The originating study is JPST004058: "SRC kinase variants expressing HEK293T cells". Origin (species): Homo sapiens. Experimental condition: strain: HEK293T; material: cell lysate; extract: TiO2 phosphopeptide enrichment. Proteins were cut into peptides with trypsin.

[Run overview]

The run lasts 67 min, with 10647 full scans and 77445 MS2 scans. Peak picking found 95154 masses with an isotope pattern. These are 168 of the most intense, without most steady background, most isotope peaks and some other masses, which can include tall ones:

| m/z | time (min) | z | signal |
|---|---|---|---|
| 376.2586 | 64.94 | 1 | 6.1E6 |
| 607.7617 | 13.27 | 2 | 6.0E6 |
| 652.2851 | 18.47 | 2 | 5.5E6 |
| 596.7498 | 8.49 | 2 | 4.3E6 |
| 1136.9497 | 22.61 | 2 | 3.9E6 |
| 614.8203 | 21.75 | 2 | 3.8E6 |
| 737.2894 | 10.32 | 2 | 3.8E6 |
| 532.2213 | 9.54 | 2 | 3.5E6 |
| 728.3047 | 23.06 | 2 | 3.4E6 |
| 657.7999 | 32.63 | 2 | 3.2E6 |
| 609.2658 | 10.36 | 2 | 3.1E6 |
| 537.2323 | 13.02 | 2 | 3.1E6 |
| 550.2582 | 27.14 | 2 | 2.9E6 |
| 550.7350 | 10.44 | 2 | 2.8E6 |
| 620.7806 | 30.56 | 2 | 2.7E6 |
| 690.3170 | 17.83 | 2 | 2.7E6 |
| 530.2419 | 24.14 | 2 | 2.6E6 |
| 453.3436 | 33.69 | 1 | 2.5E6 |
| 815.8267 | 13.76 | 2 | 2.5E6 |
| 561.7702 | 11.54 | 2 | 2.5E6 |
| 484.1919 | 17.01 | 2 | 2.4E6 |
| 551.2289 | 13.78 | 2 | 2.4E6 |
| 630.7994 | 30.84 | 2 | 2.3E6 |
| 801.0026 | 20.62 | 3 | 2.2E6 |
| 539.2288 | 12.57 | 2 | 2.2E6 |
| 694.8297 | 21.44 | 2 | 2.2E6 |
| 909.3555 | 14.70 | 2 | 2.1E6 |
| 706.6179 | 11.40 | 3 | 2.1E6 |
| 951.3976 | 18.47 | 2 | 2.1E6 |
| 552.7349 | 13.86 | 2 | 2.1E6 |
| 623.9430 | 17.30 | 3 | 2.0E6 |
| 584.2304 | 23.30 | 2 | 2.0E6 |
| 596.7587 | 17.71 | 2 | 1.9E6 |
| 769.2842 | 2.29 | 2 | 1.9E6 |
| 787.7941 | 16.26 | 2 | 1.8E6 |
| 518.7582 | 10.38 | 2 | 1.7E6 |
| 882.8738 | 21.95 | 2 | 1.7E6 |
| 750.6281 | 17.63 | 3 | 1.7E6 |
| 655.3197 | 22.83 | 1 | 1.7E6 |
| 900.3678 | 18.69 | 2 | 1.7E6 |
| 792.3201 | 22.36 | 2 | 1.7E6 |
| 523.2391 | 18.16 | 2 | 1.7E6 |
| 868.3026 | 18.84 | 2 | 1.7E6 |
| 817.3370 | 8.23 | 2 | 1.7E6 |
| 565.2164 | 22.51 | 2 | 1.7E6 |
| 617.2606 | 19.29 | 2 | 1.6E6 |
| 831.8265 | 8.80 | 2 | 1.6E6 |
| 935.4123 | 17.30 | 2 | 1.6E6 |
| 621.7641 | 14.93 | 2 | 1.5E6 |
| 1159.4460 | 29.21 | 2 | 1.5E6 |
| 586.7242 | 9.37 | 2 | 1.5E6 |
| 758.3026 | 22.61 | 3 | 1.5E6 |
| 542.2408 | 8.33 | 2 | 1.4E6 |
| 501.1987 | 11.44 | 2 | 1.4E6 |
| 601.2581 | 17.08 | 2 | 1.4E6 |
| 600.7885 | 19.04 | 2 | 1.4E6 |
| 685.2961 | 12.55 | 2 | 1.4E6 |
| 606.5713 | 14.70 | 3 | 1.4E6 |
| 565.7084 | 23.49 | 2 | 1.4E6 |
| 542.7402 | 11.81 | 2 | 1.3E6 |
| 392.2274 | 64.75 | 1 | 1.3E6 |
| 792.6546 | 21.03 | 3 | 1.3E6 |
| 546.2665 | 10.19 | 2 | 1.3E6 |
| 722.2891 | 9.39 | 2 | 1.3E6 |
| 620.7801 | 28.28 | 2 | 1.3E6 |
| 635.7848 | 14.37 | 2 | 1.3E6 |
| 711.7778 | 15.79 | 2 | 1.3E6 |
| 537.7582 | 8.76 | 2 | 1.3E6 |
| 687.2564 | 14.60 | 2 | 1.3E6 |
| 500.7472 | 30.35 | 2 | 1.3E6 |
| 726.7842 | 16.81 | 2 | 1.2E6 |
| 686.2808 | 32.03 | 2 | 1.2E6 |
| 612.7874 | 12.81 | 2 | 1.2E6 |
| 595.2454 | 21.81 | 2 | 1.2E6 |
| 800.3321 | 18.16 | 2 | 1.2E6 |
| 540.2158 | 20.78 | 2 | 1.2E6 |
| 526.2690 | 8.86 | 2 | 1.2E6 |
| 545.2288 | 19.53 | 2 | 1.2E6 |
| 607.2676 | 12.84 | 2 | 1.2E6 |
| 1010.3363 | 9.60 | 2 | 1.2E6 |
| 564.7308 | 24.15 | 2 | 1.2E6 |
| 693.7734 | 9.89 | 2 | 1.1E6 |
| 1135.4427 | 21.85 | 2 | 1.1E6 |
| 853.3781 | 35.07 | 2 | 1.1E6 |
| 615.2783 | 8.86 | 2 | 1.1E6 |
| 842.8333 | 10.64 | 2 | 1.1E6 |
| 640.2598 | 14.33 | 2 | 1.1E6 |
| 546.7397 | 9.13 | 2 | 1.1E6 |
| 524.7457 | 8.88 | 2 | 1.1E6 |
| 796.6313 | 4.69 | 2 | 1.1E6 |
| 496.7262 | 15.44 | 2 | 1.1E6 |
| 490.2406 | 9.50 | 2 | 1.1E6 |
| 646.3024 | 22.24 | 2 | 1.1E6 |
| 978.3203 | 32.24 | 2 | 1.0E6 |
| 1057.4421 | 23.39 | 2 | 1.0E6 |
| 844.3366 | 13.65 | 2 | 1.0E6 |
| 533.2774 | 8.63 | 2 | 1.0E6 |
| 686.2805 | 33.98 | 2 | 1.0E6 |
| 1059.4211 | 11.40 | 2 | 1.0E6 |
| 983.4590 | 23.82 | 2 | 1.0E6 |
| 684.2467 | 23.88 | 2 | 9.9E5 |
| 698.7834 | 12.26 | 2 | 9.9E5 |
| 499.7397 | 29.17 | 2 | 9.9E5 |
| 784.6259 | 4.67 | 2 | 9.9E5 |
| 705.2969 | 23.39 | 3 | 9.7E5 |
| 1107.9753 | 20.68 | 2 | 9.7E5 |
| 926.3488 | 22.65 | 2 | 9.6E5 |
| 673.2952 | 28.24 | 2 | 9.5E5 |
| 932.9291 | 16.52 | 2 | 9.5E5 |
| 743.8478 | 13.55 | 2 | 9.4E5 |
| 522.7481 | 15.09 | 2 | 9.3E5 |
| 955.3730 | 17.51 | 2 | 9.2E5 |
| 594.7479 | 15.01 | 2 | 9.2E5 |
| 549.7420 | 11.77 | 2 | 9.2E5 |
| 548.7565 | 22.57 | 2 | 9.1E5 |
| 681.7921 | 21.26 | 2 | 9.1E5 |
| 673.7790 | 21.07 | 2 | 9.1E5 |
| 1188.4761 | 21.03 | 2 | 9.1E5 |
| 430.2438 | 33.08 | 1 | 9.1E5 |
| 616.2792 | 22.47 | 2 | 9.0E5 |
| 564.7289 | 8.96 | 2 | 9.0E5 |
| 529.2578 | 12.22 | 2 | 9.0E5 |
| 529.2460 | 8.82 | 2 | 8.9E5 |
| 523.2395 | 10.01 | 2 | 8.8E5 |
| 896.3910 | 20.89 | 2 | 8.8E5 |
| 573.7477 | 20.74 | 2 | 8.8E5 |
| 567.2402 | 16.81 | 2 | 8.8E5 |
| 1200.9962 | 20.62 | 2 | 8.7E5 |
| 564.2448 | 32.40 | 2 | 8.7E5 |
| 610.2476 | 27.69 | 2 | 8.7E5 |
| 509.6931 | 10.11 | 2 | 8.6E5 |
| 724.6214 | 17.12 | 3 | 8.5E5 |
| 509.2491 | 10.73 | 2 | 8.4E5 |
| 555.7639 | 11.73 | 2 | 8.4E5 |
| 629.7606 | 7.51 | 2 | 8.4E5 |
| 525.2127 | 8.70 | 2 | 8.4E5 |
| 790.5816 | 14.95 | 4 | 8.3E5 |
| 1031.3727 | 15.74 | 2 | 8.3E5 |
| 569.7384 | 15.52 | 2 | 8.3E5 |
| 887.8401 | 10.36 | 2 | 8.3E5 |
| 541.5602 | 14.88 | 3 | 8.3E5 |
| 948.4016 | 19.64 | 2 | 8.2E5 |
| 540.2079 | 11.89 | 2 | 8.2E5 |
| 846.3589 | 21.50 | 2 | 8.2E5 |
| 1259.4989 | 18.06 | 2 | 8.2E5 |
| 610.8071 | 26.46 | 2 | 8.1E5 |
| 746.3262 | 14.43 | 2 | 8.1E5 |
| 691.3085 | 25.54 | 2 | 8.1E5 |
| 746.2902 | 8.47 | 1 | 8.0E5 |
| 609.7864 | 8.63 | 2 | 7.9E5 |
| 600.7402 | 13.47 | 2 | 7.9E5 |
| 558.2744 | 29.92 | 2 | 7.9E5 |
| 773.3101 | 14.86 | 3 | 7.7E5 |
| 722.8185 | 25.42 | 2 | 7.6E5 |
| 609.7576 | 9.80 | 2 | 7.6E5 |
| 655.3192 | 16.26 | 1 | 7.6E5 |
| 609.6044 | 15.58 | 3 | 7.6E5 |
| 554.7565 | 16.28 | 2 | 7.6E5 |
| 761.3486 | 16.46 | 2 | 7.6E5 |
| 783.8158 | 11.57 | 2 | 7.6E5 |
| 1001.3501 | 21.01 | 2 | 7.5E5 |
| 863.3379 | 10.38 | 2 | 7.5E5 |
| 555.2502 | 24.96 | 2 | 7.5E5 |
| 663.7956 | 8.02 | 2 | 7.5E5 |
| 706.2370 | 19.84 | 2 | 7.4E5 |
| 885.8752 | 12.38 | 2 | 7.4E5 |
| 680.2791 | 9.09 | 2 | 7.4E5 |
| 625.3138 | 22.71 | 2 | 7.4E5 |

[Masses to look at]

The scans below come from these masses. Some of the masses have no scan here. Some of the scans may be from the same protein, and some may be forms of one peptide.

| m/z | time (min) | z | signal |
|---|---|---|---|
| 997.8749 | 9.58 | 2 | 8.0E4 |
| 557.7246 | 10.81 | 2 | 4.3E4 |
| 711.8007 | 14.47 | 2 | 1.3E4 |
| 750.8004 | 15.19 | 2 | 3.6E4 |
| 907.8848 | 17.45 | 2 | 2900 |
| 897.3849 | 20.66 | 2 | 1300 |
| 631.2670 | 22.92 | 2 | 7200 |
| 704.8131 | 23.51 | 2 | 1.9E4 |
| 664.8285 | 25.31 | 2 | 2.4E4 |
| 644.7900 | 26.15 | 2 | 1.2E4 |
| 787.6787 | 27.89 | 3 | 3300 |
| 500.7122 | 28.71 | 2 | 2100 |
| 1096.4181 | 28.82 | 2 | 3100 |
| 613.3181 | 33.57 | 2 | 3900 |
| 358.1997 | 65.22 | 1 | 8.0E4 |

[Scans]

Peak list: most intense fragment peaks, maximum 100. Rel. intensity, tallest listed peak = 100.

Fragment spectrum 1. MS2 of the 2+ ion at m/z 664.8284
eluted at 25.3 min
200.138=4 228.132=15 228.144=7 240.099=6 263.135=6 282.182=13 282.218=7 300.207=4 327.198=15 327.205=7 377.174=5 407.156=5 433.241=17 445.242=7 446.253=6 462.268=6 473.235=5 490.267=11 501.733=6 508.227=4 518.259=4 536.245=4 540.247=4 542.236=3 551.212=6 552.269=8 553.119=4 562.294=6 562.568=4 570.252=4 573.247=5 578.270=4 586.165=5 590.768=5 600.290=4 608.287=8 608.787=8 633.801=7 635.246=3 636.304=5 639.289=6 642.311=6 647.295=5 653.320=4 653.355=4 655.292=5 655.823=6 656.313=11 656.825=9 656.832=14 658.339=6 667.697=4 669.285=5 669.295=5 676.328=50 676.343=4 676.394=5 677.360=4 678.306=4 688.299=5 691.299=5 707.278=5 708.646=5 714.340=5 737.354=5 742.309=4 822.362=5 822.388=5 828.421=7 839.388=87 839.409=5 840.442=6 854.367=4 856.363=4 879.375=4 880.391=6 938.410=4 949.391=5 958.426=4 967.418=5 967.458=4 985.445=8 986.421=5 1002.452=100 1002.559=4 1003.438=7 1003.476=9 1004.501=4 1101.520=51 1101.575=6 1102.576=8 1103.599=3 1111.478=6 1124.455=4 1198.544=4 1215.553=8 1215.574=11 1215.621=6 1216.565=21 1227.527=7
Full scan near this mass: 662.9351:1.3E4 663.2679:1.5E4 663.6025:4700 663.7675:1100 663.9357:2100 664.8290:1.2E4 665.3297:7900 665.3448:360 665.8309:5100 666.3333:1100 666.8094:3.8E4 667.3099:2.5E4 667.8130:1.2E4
Best hit: INVYYNEATGGK
Reliability: very high
Peaks accounted for: y5 (433.241) | y6 (562.294) | y7 (676.328) | y8 (839.388) | y9 (1002.452) | y9(2+) (501.733) | y10 (1101.520) | y11 (1215.574) | y11(2+) (608.287) | b2 (228.132) | b3 (327.205) | b4 (490.267) | b5 (653.320) | b8 (967.458) | y8-NH3 (822.362) | y9-NH3 (985.445) | y11-NH3 (1198.544) | b4-NH3 (473.235) | b5-NH3 (636.304) | b7-NH3 (879.375) | a2 (200.138) | p-H2O(2+) (655.823) | p-NH3(2+) (656.313) | YNE internal (407.156) | NVYY internal (540.247) | y11(2+)+i (608.787)

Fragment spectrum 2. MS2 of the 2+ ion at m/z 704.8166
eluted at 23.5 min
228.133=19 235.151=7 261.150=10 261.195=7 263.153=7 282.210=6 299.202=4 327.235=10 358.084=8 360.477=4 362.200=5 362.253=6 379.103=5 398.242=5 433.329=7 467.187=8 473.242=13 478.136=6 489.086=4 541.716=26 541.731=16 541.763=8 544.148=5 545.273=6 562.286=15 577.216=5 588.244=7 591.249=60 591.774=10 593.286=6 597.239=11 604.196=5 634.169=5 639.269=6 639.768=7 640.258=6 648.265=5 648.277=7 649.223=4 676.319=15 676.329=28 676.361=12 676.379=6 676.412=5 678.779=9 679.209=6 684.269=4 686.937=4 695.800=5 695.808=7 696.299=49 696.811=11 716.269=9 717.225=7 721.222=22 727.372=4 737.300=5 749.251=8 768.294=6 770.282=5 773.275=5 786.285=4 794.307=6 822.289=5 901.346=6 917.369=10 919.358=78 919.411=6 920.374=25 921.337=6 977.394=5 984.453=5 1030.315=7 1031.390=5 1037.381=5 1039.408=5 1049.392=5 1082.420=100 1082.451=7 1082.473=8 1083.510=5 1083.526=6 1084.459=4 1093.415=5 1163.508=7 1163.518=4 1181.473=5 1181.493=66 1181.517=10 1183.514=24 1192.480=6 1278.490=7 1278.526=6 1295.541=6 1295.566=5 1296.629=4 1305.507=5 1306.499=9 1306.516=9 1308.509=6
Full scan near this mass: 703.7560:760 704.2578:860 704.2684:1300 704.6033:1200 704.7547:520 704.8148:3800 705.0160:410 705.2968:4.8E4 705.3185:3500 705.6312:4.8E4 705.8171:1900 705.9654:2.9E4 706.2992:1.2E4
Compared with scan 1, the neutral mass is about 79.98 Da heavier. The peaks in common include scan 1's b2, y6 and y7. Moved by the same mass, divided by the ion's charge: that scan's y8 to 919.358, y9 to 1082.420, y9(2+) to 541.716, y10 to 1181.493, y11 to 1295.541.
Best hit: INVYY[Phospho]NEATGGK
Reliability: very high
Peaks accounted for: y4 (362.200) | y6 (562.286) | y7 (676.329) | y8 (919.358) | y9 (1082.420) | y9(2+) (541.716) | y10 (1181.493) | y10(2+) (591.249) | y11 (1295.541) | y11(2+) (648.265) | b2 (228.133) | y8-H2O (901.346) | y11-H2O(2+) (639.269) | b4-NH3 (473.242) | b5-NH3 (716.269) | p-H2O(2+) (695.808) | p-NH3(2+) (696.299) | Y[Phospho]N internal (358.084) | y11-H2O(2+)+i (639.768)

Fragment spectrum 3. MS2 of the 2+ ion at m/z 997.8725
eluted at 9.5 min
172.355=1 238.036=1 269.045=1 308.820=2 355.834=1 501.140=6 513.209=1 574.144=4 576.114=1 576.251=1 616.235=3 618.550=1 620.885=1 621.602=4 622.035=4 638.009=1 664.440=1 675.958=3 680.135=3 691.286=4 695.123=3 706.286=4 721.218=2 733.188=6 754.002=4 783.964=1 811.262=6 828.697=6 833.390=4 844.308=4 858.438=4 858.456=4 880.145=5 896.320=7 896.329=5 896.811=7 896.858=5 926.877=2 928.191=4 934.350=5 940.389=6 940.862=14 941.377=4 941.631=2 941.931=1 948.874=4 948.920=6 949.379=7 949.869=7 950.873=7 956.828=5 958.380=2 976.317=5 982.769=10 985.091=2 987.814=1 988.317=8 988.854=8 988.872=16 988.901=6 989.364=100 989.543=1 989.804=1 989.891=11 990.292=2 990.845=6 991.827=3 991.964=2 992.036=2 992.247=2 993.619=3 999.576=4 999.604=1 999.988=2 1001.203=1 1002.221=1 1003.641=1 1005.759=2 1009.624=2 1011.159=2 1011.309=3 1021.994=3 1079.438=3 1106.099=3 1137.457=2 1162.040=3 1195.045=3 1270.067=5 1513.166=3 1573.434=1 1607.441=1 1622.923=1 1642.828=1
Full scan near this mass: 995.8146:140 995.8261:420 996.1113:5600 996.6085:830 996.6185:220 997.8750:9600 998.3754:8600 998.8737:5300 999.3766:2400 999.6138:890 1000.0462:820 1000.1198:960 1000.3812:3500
Best hit: QNGSNDSDRYS[Phospho]DNEEGK
Reliability: low
Also possible: QNGSNDS[Phospho]DRYSDNEEGK [low]; QNGSNDSDRY[Phospho]SDNEEGK [very low]
Positional isomers that this scan does not fully resolve.
Peaks accounted for under the best match: y5 (576.251) | y6 (691.286) | b6 (616.235) | b10 (1137.457) | b15(2+) (896.320) | p-H3PO4(2+) (948.874) | p-H2O(2+) (988.872) | p-NH3(2+) (989.364) | p-H3PO4(2+)+i (949.379)

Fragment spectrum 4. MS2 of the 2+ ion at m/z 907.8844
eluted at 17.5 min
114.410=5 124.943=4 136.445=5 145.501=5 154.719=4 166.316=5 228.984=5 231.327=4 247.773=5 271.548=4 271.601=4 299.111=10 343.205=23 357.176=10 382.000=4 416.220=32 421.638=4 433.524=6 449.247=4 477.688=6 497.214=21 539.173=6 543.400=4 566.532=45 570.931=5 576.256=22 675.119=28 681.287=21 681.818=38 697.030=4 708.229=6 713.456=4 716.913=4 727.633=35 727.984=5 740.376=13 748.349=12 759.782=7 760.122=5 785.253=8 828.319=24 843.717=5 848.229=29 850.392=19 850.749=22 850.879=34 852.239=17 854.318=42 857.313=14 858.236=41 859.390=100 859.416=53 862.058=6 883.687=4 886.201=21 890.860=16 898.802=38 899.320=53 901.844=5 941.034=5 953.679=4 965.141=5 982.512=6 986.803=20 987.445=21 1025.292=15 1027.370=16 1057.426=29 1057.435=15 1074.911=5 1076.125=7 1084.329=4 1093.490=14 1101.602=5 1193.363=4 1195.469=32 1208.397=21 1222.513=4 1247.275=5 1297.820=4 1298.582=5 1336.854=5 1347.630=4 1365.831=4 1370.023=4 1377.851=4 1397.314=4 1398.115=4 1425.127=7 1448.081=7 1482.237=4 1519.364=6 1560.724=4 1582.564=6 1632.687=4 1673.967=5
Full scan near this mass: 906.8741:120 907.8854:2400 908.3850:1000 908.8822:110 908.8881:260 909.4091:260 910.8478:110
Best hit: EINSDQATQGNISS[Phospho]DR
Reliability: very low
Also possible: EINSDQATQGNIS[Phospho]SDR [very low]; EINSDQAT[Phospho]QGNISSDR [very low]
Positional isomers that this scan does not fully resolve.
Peaks accounted for under the best match: y7 (828.319) | y9 (1057.435) | b3 (357.176) | b8 (859.390) | b9 (987.445)

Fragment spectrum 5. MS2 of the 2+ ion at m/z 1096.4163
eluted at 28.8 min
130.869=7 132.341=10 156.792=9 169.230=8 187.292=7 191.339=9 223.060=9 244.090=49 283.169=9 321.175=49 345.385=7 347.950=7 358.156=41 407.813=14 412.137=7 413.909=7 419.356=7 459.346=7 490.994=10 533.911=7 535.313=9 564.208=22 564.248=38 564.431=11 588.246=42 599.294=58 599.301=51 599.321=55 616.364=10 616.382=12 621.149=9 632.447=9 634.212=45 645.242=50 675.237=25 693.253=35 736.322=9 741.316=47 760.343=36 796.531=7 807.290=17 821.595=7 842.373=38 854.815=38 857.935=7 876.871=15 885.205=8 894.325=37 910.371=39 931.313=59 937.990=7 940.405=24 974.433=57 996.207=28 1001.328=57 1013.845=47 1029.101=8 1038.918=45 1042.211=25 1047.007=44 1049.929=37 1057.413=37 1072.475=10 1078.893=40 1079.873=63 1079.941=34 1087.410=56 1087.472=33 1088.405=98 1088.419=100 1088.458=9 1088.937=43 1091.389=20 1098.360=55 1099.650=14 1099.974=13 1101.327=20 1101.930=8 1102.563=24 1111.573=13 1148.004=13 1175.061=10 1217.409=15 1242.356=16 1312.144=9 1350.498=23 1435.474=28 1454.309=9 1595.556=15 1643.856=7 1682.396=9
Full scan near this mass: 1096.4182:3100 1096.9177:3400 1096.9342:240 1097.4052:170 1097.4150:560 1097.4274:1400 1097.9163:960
Best hit: EDQLLC[Carbamidomethyl]TDC[Carbamidomethyl]YSNEY[Phospho]SSK
Reliability: high
Peaks accounted for: y3 (321.175) | y4 (564.208) | y5 (693.253) | y6 (807.290) | y7 (894.325) | y9 (1217.409) | b5 (599.301) | y5-H2O (675.237) | b6-H2O (741.316) | b7-H2O (842.373) | p-H2O(2+) (1087.410)

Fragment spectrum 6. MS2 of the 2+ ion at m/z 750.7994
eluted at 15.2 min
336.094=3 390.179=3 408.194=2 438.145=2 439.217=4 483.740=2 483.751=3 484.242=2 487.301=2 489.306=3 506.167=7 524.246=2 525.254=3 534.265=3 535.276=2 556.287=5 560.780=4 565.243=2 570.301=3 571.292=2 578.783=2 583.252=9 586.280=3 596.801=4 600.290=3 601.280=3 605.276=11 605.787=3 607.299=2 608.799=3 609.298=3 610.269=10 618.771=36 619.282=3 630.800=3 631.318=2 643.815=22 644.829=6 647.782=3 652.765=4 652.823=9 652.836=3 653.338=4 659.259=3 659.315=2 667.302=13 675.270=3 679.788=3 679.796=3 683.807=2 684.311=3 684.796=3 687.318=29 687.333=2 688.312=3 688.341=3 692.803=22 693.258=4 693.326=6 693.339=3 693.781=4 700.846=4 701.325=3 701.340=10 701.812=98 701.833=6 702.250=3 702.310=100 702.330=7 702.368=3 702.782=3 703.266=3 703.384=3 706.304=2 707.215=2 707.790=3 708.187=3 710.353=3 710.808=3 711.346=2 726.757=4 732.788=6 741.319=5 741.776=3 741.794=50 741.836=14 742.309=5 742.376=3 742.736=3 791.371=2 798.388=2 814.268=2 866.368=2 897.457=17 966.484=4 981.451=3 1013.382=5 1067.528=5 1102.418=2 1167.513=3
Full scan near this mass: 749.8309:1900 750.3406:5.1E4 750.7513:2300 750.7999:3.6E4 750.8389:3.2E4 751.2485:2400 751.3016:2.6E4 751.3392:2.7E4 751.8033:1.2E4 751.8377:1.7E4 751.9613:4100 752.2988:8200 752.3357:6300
Best hit: S[Phospho]PATS[Phospho]PISSNSHR
Reliability: very high
Peaks accounted for: y5 (600.290) | y6 (687.318) | y8 (897.457) | y10(2+) (583.252) | y11(2+) (618.771) | y12(2+) (667.302) | b3 (336.094) | b7 (814.268) | y9-H3PO4 (966.484) | y9-H3PO4(2+) (483.740) | y10-H3PO4 (1067.528) | y10-H3PO4(2+) (534.265) | y11-NH3(2+) (610.269) | b5-H3PO4 (506.167) | p-H3PO4(2+) (701.812) | p-H2O(2+) (741.794) | PISSNS internal (586.280) | y9-H3PO4(2+)+i (484.242) | p-H3PO4(2+)+i (702.310)

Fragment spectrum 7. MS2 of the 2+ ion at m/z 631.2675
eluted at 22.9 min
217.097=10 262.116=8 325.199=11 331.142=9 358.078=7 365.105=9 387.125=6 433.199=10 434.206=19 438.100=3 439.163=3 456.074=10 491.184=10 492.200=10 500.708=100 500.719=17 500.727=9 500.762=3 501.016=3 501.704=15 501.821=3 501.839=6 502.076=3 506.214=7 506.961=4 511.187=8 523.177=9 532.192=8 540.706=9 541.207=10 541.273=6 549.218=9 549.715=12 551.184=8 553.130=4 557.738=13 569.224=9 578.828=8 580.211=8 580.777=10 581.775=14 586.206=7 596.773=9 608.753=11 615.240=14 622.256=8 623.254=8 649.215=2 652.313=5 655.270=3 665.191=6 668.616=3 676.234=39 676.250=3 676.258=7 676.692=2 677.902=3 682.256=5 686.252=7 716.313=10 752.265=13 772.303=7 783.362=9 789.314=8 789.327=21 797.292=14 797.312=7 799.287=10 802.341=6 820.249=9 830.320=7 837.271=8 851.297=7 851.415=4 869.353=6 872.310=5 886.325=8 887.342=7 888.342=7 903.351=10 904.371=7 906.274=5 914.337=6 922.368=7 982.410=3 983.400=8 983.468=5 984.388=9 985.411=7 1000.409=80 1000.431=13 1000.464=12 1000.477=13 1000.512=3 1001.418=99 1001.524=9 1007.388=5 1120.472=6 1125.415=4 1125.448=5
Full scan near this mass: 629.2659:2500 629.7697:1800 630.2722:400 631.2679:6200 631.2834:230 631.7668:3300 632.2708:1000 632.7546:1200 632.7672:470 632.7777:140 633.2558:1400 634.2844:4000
Best hit: FNPNLY[Phospho]NDGK
Reliability: very high
Peaks accounted for: y4 (433.199) | y5 (676.234) | y6 (789.314) | y7 (903.351) | y8 (1000.409) | y8(2+) (500.708) | y9(2+) (557.738) | b2 (262.116) | y6-NH3 (772.303) | y7-NH3 (886.325) | y8-H2O (982.410) | y8-NH3 (983.400) | y8-NH3(2+) (492.200) | y9-NH3(2+) (549.218) | p-H2O(2+) (622.256) | PNLY[Phospho]N internal (682.256) | y9-NH3(2+)+i (549.715)

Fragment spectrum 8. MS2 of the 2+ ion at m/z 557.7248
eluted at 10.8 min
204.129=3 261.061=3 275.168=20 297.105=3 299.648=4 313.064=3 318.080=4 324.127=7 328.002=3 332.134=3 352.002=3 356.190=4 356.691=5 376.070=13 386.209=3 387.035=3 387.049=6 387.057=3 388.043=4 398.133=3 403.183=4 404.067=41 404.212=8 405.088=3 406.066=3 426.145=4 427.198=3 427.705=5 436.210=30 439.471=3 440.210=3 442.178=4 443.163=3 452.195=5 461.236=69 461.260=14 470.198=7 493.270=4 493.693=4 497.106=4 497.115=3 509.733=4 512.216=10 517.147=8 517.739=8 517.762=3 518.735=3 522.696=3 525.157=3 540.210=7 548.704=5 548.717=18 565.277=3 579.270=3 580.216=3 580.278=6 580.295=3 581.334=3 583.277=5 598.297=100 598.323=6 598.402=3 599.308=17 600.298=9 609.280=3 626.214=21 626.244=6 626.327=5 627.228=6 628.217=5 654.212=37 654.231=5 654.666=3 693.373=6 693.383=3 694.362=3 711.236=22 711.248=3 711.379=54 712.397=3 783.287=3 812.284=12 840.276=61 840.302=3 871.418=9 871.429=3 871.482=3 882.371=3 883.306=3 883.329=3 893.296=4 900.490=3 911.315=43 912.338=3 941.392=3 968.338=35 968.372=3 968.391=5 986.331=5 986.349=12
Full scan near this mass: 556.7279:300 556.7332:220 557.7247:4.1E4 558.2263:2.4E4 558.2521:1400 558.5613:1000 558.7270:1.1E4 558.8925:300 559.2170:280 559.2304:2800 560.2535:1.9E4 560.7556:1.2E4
Best hit: Y[Phospho]C[Carbamidomethyl]LHGEAGK
Reliability: very high
Peaks accounted for: y3 (275.168) | y4 (404.212) | y5 (461.236) | y6 (598.297) | y6(2+) (299.648) | y7 (711.379) | y7(2+) (356.190) | y8 (871.418) | y8(2+) (436.210) | b2 (404.067) | b3 (517.147) | b4 (654.212) | b5 (711.236) | b6 (840.276) | b7 (911.315) | b8 (968.338) | y4-H2O (386.209) | y6-H2O (580.278) | y7-H2O (693.373) | y7-NH3 (694.362) | y8-H2O(2+) (427.198) | b7-H2O (893.296) | a2 (376.070) | a4 (626.214) | a6 (812.284) | p-H2O(2+) (548.717)

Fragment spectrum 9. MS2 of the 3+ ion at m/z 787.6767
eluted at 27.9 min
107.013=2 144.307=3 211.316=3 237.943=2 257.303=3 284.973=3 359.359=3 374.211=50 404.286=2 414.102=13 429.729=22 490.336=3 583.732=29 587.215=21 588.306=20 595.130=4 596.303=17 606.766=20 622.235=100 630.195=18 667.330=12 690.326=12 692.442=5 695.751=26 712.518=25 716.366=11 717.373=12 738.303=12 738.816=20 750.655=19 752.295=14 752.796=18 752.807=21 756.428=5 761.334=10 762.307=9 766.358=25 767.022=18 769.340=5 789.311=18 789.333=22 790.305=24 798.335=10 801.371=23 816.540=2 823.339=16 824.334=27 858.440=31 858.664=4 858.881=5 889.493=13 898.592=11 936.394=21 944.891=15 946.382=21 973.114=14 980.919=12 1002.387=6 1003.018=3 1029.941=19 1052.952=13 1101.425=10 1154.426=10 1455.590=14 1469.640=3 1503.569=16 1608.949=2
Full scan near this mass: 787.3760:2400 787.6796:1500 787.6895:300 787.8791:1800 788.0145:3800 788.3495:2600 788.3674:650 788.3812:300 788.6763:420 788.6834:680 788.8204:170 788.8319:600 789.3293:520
Best hit: ADRDESSPY[Phospho]AAM[Oxidation]LAAQDVAQR
Reliability: moderate
Also possible: ADRDESS[Phospho]PYAAM[Oxidation]LAAQDVAQR [very low]
Positional isomers that this scan does not fully resolve.
Peaks accounted for under the best match: y3 (374.211) | y5 (588.306) | y6 (716.366) | y8 (858.440) | y8(2+) (429.729) | b11(2+) (622.235) | b12(2+) (695.751) | b13 (1503.569) | b13(2+) (752.295) | b15(2+) (823.339) | b17(2+) (944.891) | b19(2+) (1029.941) | b10-H2O (1154.426) | PY[Phospho]AAM[Oxidation] internal (630.195) | b13(2+)+i (752.796)

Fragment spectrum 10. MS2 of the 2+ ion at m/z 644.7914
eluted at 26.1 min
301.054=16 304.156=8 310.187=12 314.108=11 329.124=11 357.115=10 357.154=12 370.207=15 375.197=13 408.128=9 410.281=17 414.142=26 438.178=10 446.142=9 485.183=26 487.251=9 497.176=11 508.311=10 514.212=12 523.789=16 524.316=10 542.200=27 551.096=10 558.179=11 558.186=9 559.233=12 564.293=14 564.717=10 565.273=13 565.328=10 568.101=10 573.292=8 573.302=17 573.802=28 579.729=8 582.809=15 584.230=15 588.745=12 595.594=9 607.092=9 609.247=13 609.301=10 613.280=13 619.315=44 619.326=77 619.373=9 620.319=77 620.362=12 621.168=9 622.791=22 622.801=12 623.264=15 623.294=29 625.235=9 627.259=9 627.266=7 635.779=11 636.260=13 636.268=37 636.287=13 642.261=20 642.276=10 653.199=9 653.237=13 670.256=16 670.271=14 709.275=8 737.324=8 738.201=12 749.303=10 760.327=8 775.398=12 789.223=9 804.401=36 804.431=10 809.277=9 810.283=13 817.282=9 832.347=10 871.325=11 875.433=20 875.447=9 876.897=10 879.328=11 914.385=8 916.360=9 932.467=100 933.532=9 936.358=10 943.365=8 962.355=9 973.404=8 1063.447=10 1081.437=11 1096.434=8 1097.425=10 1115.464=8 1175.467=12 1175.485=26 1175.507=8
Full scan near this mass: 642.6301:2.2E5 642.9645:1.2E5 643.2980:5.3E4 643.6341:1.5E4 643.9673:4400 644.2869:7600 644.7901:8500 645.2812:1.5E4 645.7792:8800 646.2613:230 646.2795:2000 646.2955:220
Best hit: IY[Phospho]GAGQPFAER
Reliability: very high
Peaks accounted for: y2 (304.156) | y3 (375.197) | y5 (619.315) | y7 (804.401) | y8 (875.433) | y9 (932.467) | y10 (1175.485) | b2 (357.115) | b3 (414.142) | b4 (485.183) | b5 (542.200) | b6 (670.256) | b8 (914.385) | y10-NH3(2+) (579.729) | b6-NH3 (653.237) | b7-H2O (749.303) | b10-H2O (1096.434) | b10-NH3 (1097.425) | a2 (329.124) | a6 (642.261) | p-H2O(2+) (635.779) | p-NH3(2+) (636.268)

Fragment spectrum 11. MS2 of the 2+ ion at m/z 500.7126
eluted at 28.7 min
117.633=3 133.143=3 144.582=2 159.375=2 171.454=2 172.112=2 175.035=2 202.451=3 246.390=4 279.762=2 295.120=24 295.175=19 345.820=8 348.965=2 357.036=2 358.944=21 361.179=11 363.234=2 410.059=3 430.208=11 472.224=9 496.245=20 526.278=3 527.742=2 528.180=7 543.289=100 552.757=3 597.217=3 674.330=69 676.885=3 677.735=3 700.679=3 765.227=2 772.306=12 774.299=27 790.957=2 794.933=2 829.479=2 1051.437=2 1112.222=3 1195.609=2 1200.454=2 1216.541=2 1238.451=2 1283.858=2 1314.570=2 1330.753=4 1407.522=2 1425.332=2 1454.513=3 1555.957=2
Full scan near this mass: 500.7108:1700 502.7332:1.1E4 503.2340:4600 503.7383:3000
Best hit: DLMLS[Phospho]GER
Reliability: very high
Peaks accounted for: y3 (361.179) | y4 (528.180) | y6 (772.306) | y4-H3PO4 (430.208) | y5-H3PO4 (543.289) | y6-H3PO4 (674.330)

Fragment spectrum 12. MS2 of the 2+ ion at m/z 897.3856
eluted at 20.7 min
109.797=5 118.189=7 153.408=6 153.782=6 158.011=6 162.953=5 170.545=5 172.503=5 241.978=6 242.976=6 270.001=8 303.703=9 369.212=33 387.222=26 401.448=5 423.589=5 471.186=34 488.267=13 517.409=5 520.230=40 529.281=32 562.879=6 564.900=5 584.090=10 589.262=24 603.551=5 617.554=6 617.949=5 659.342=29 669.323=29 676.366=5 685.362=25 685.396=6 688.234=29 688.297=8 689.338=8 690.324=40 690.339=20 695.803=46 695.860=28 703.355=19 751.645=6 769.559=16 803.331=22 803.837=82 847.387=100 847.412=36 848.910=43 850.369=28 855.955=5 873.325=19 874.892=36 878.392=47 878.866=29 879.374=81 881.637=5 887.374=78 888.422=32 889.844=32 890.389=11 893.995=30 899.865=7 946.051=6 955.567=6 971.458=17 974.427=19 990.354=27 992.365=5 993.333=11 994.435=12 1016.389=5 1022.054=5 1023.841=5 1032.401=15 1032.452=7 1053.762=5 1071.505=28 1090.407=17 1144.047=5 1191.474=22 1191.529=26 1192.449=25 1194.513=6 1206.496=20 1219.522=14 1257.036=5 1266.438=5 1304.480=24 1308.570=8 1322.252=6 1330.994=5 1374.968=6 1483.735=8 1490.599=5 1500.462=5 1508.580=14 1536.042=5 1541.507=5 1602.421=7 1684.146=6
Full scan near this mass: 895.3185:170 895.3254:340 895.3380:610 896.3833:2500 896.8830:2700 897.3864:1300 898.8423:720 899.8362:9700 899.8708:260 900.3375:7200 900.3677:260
Best hit: VSVTTNTTDSVS[Phospho]DEEK with an M+2 precursor
Reliability: very low
Also possible: VSVTTNTTDS[Phospho]VSDEEK with an M+2 precursor [very low]
Positional isomers that this scan does not fully resolve.
Peaks accounted for under the best match: y4 (520.230) | y7 (873.325) | y11 (1304.480) | y14(2+) (803.331) | b4 (387.222) | b5 (488.267) | b7 (703.355) | y8-H3PO4 (890.389) | y11-H3PO4 (1206.496) | b4-H2O (369.212) | b7-H2O (685.362) | p-H3PO4(2+) (847.387) | p-H2O(2+) (887.374) | y14(2+)+i (803.837)

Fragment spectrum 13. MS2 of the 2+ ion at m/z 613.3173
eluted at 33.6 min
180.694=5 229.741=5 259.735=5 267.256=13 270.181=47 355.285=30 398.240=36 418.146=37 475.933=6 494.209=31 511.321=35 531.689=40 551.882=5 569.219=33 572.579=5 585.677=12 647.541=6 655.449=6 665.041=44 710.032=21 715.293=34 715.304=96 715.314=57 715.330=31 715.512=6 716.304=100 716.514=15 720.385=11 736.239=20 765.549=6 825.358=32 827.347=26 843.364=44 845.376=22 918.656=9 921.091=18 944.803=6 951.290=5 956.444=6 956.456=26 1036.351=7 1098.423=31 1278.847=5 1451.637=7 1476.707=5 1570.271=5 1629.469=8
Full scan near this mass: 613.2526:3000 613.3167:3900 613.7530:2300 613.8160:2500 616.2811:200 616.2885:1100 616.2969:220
Best hit: LGVLQPEVY[Phospho]K
Reliability: high
Peaks accounted for: y5 (715.304) | y6 (843.364) | y7 (956.444) | b3 (270.181) | b5 (511.321) | y6-H2O (825.358) | b7-NH3 (720.385) | GVLQ internal (398.240)

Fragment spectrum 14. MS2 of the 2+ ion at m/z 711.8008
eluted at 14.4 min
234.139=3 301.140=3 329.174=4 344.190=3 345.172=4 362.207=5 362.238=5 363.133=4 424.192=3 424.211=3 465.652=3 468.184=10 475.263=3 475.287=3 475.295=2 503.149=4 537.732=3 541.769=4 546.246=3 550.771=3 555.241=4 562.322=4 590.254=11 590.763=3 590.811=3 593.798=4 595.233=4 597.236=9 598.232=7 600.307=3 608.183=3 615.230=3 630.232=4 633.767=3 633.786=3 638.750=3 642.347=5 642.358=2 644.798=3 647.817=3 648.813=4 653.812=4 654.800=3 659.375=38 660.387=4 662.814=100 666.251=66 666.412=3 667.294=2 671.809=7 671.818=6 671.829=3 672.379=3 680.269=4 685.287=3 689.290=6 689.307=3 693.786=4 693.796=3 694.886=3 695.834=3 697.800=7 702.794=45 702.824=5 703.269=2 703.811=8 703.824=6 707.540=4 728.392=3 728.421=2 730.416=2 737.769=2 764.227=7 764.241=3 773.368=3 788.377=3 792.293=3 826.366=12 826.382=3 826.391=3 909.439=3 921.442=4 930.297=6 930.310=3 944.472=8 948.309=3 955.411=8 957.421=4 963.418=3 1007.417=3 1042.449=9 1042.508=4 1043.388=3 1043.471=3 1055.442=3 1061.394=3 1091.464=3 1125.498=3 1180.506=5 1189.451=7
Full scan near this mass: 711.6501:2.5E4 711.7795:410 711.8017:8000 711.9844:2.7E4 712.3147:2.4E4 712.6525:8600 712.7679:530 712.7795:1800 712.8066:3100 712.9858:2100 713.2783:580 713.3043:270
Best hit: no confident match

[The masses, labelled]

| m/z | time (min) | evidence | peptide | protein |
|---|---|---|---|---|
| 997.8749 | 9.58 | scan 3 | QNGSNDSDRYS[Phospho]DNEEGK (site uncertain) | TMPO |
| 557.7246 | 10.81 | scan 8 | Y[Phospho]C[Carbamidomethyl]LHGEAGK | PDS5A |
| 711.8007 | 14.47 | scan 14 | no label | - |
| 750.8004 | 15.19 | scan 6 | S[Phospho]PATS[Phospho]PISSNSHR | BIRC6 |
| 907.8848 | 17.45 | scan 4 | EINSDQATQGNISS[Phospho]DR (site uncertain) | PDS5A |
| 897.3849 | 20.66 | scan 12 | VSVTTNTTDSVS[Phospho]DEEK with an M+2 precursor (only a guess) | BIRC6, if the peptide is right |
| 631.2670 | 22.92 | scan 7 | FNPNLY[Phospho]NDGK | BIRC6 |
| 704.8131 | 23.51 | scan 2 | INVYY[Phospho]NEATGGK | TUBB4B |
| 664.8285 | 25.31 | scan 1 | INVYYNEATGGK | TUBB4B |
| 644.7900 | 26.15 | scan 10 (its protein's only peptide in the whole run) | IY[Phospho]GAGQPFAER | POLG (rests on one peptide) |
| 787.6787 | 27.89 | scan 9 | ADRDESSPY[Phospho]AAM[Oxidation]LAAQDVAQR (site uncertain) | RPS14 |
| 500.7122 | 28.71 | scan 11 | DLMLS[Phospho]GER | BRCA1 |
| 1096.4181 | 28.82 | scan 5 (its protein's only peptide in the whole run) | EDQLLC[Carbamidomethyl]TDC[Carbamidomethyl]YSNEY[Phospho]SSK | FHL2 (rests on one peptide) |
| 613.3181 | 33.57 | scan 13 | LGVLQPEVY[Phospho]K | BRCA1 |
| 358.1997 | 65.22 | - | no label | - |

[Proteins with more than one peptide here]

- Scans 4 and 8: 2 peptides of Sister chromatid cohesion protein PDS5 homolog A (PDS5A, Q29RF7). These scans cover residues 429-437 and 1220-1235 of its 1337 residues.
- Scans 6 and 7: 2 peptides of Dual E2 ubiquitin-conjugating enzyme/E3 ubiquitin-protein ligase BIRC6 (BIRC6, Q9NR09). These scans cover residues 577-589 and 4655-4664 of its 4857 residues. Scan 12 may belong here too.
- Scans 11 and 13: 2 peptides of Breast cancer type 1 susceptibility protein (BRCA1, P38398). These scans cover residues 749-756 and 1086-1095 of its 1863 residues.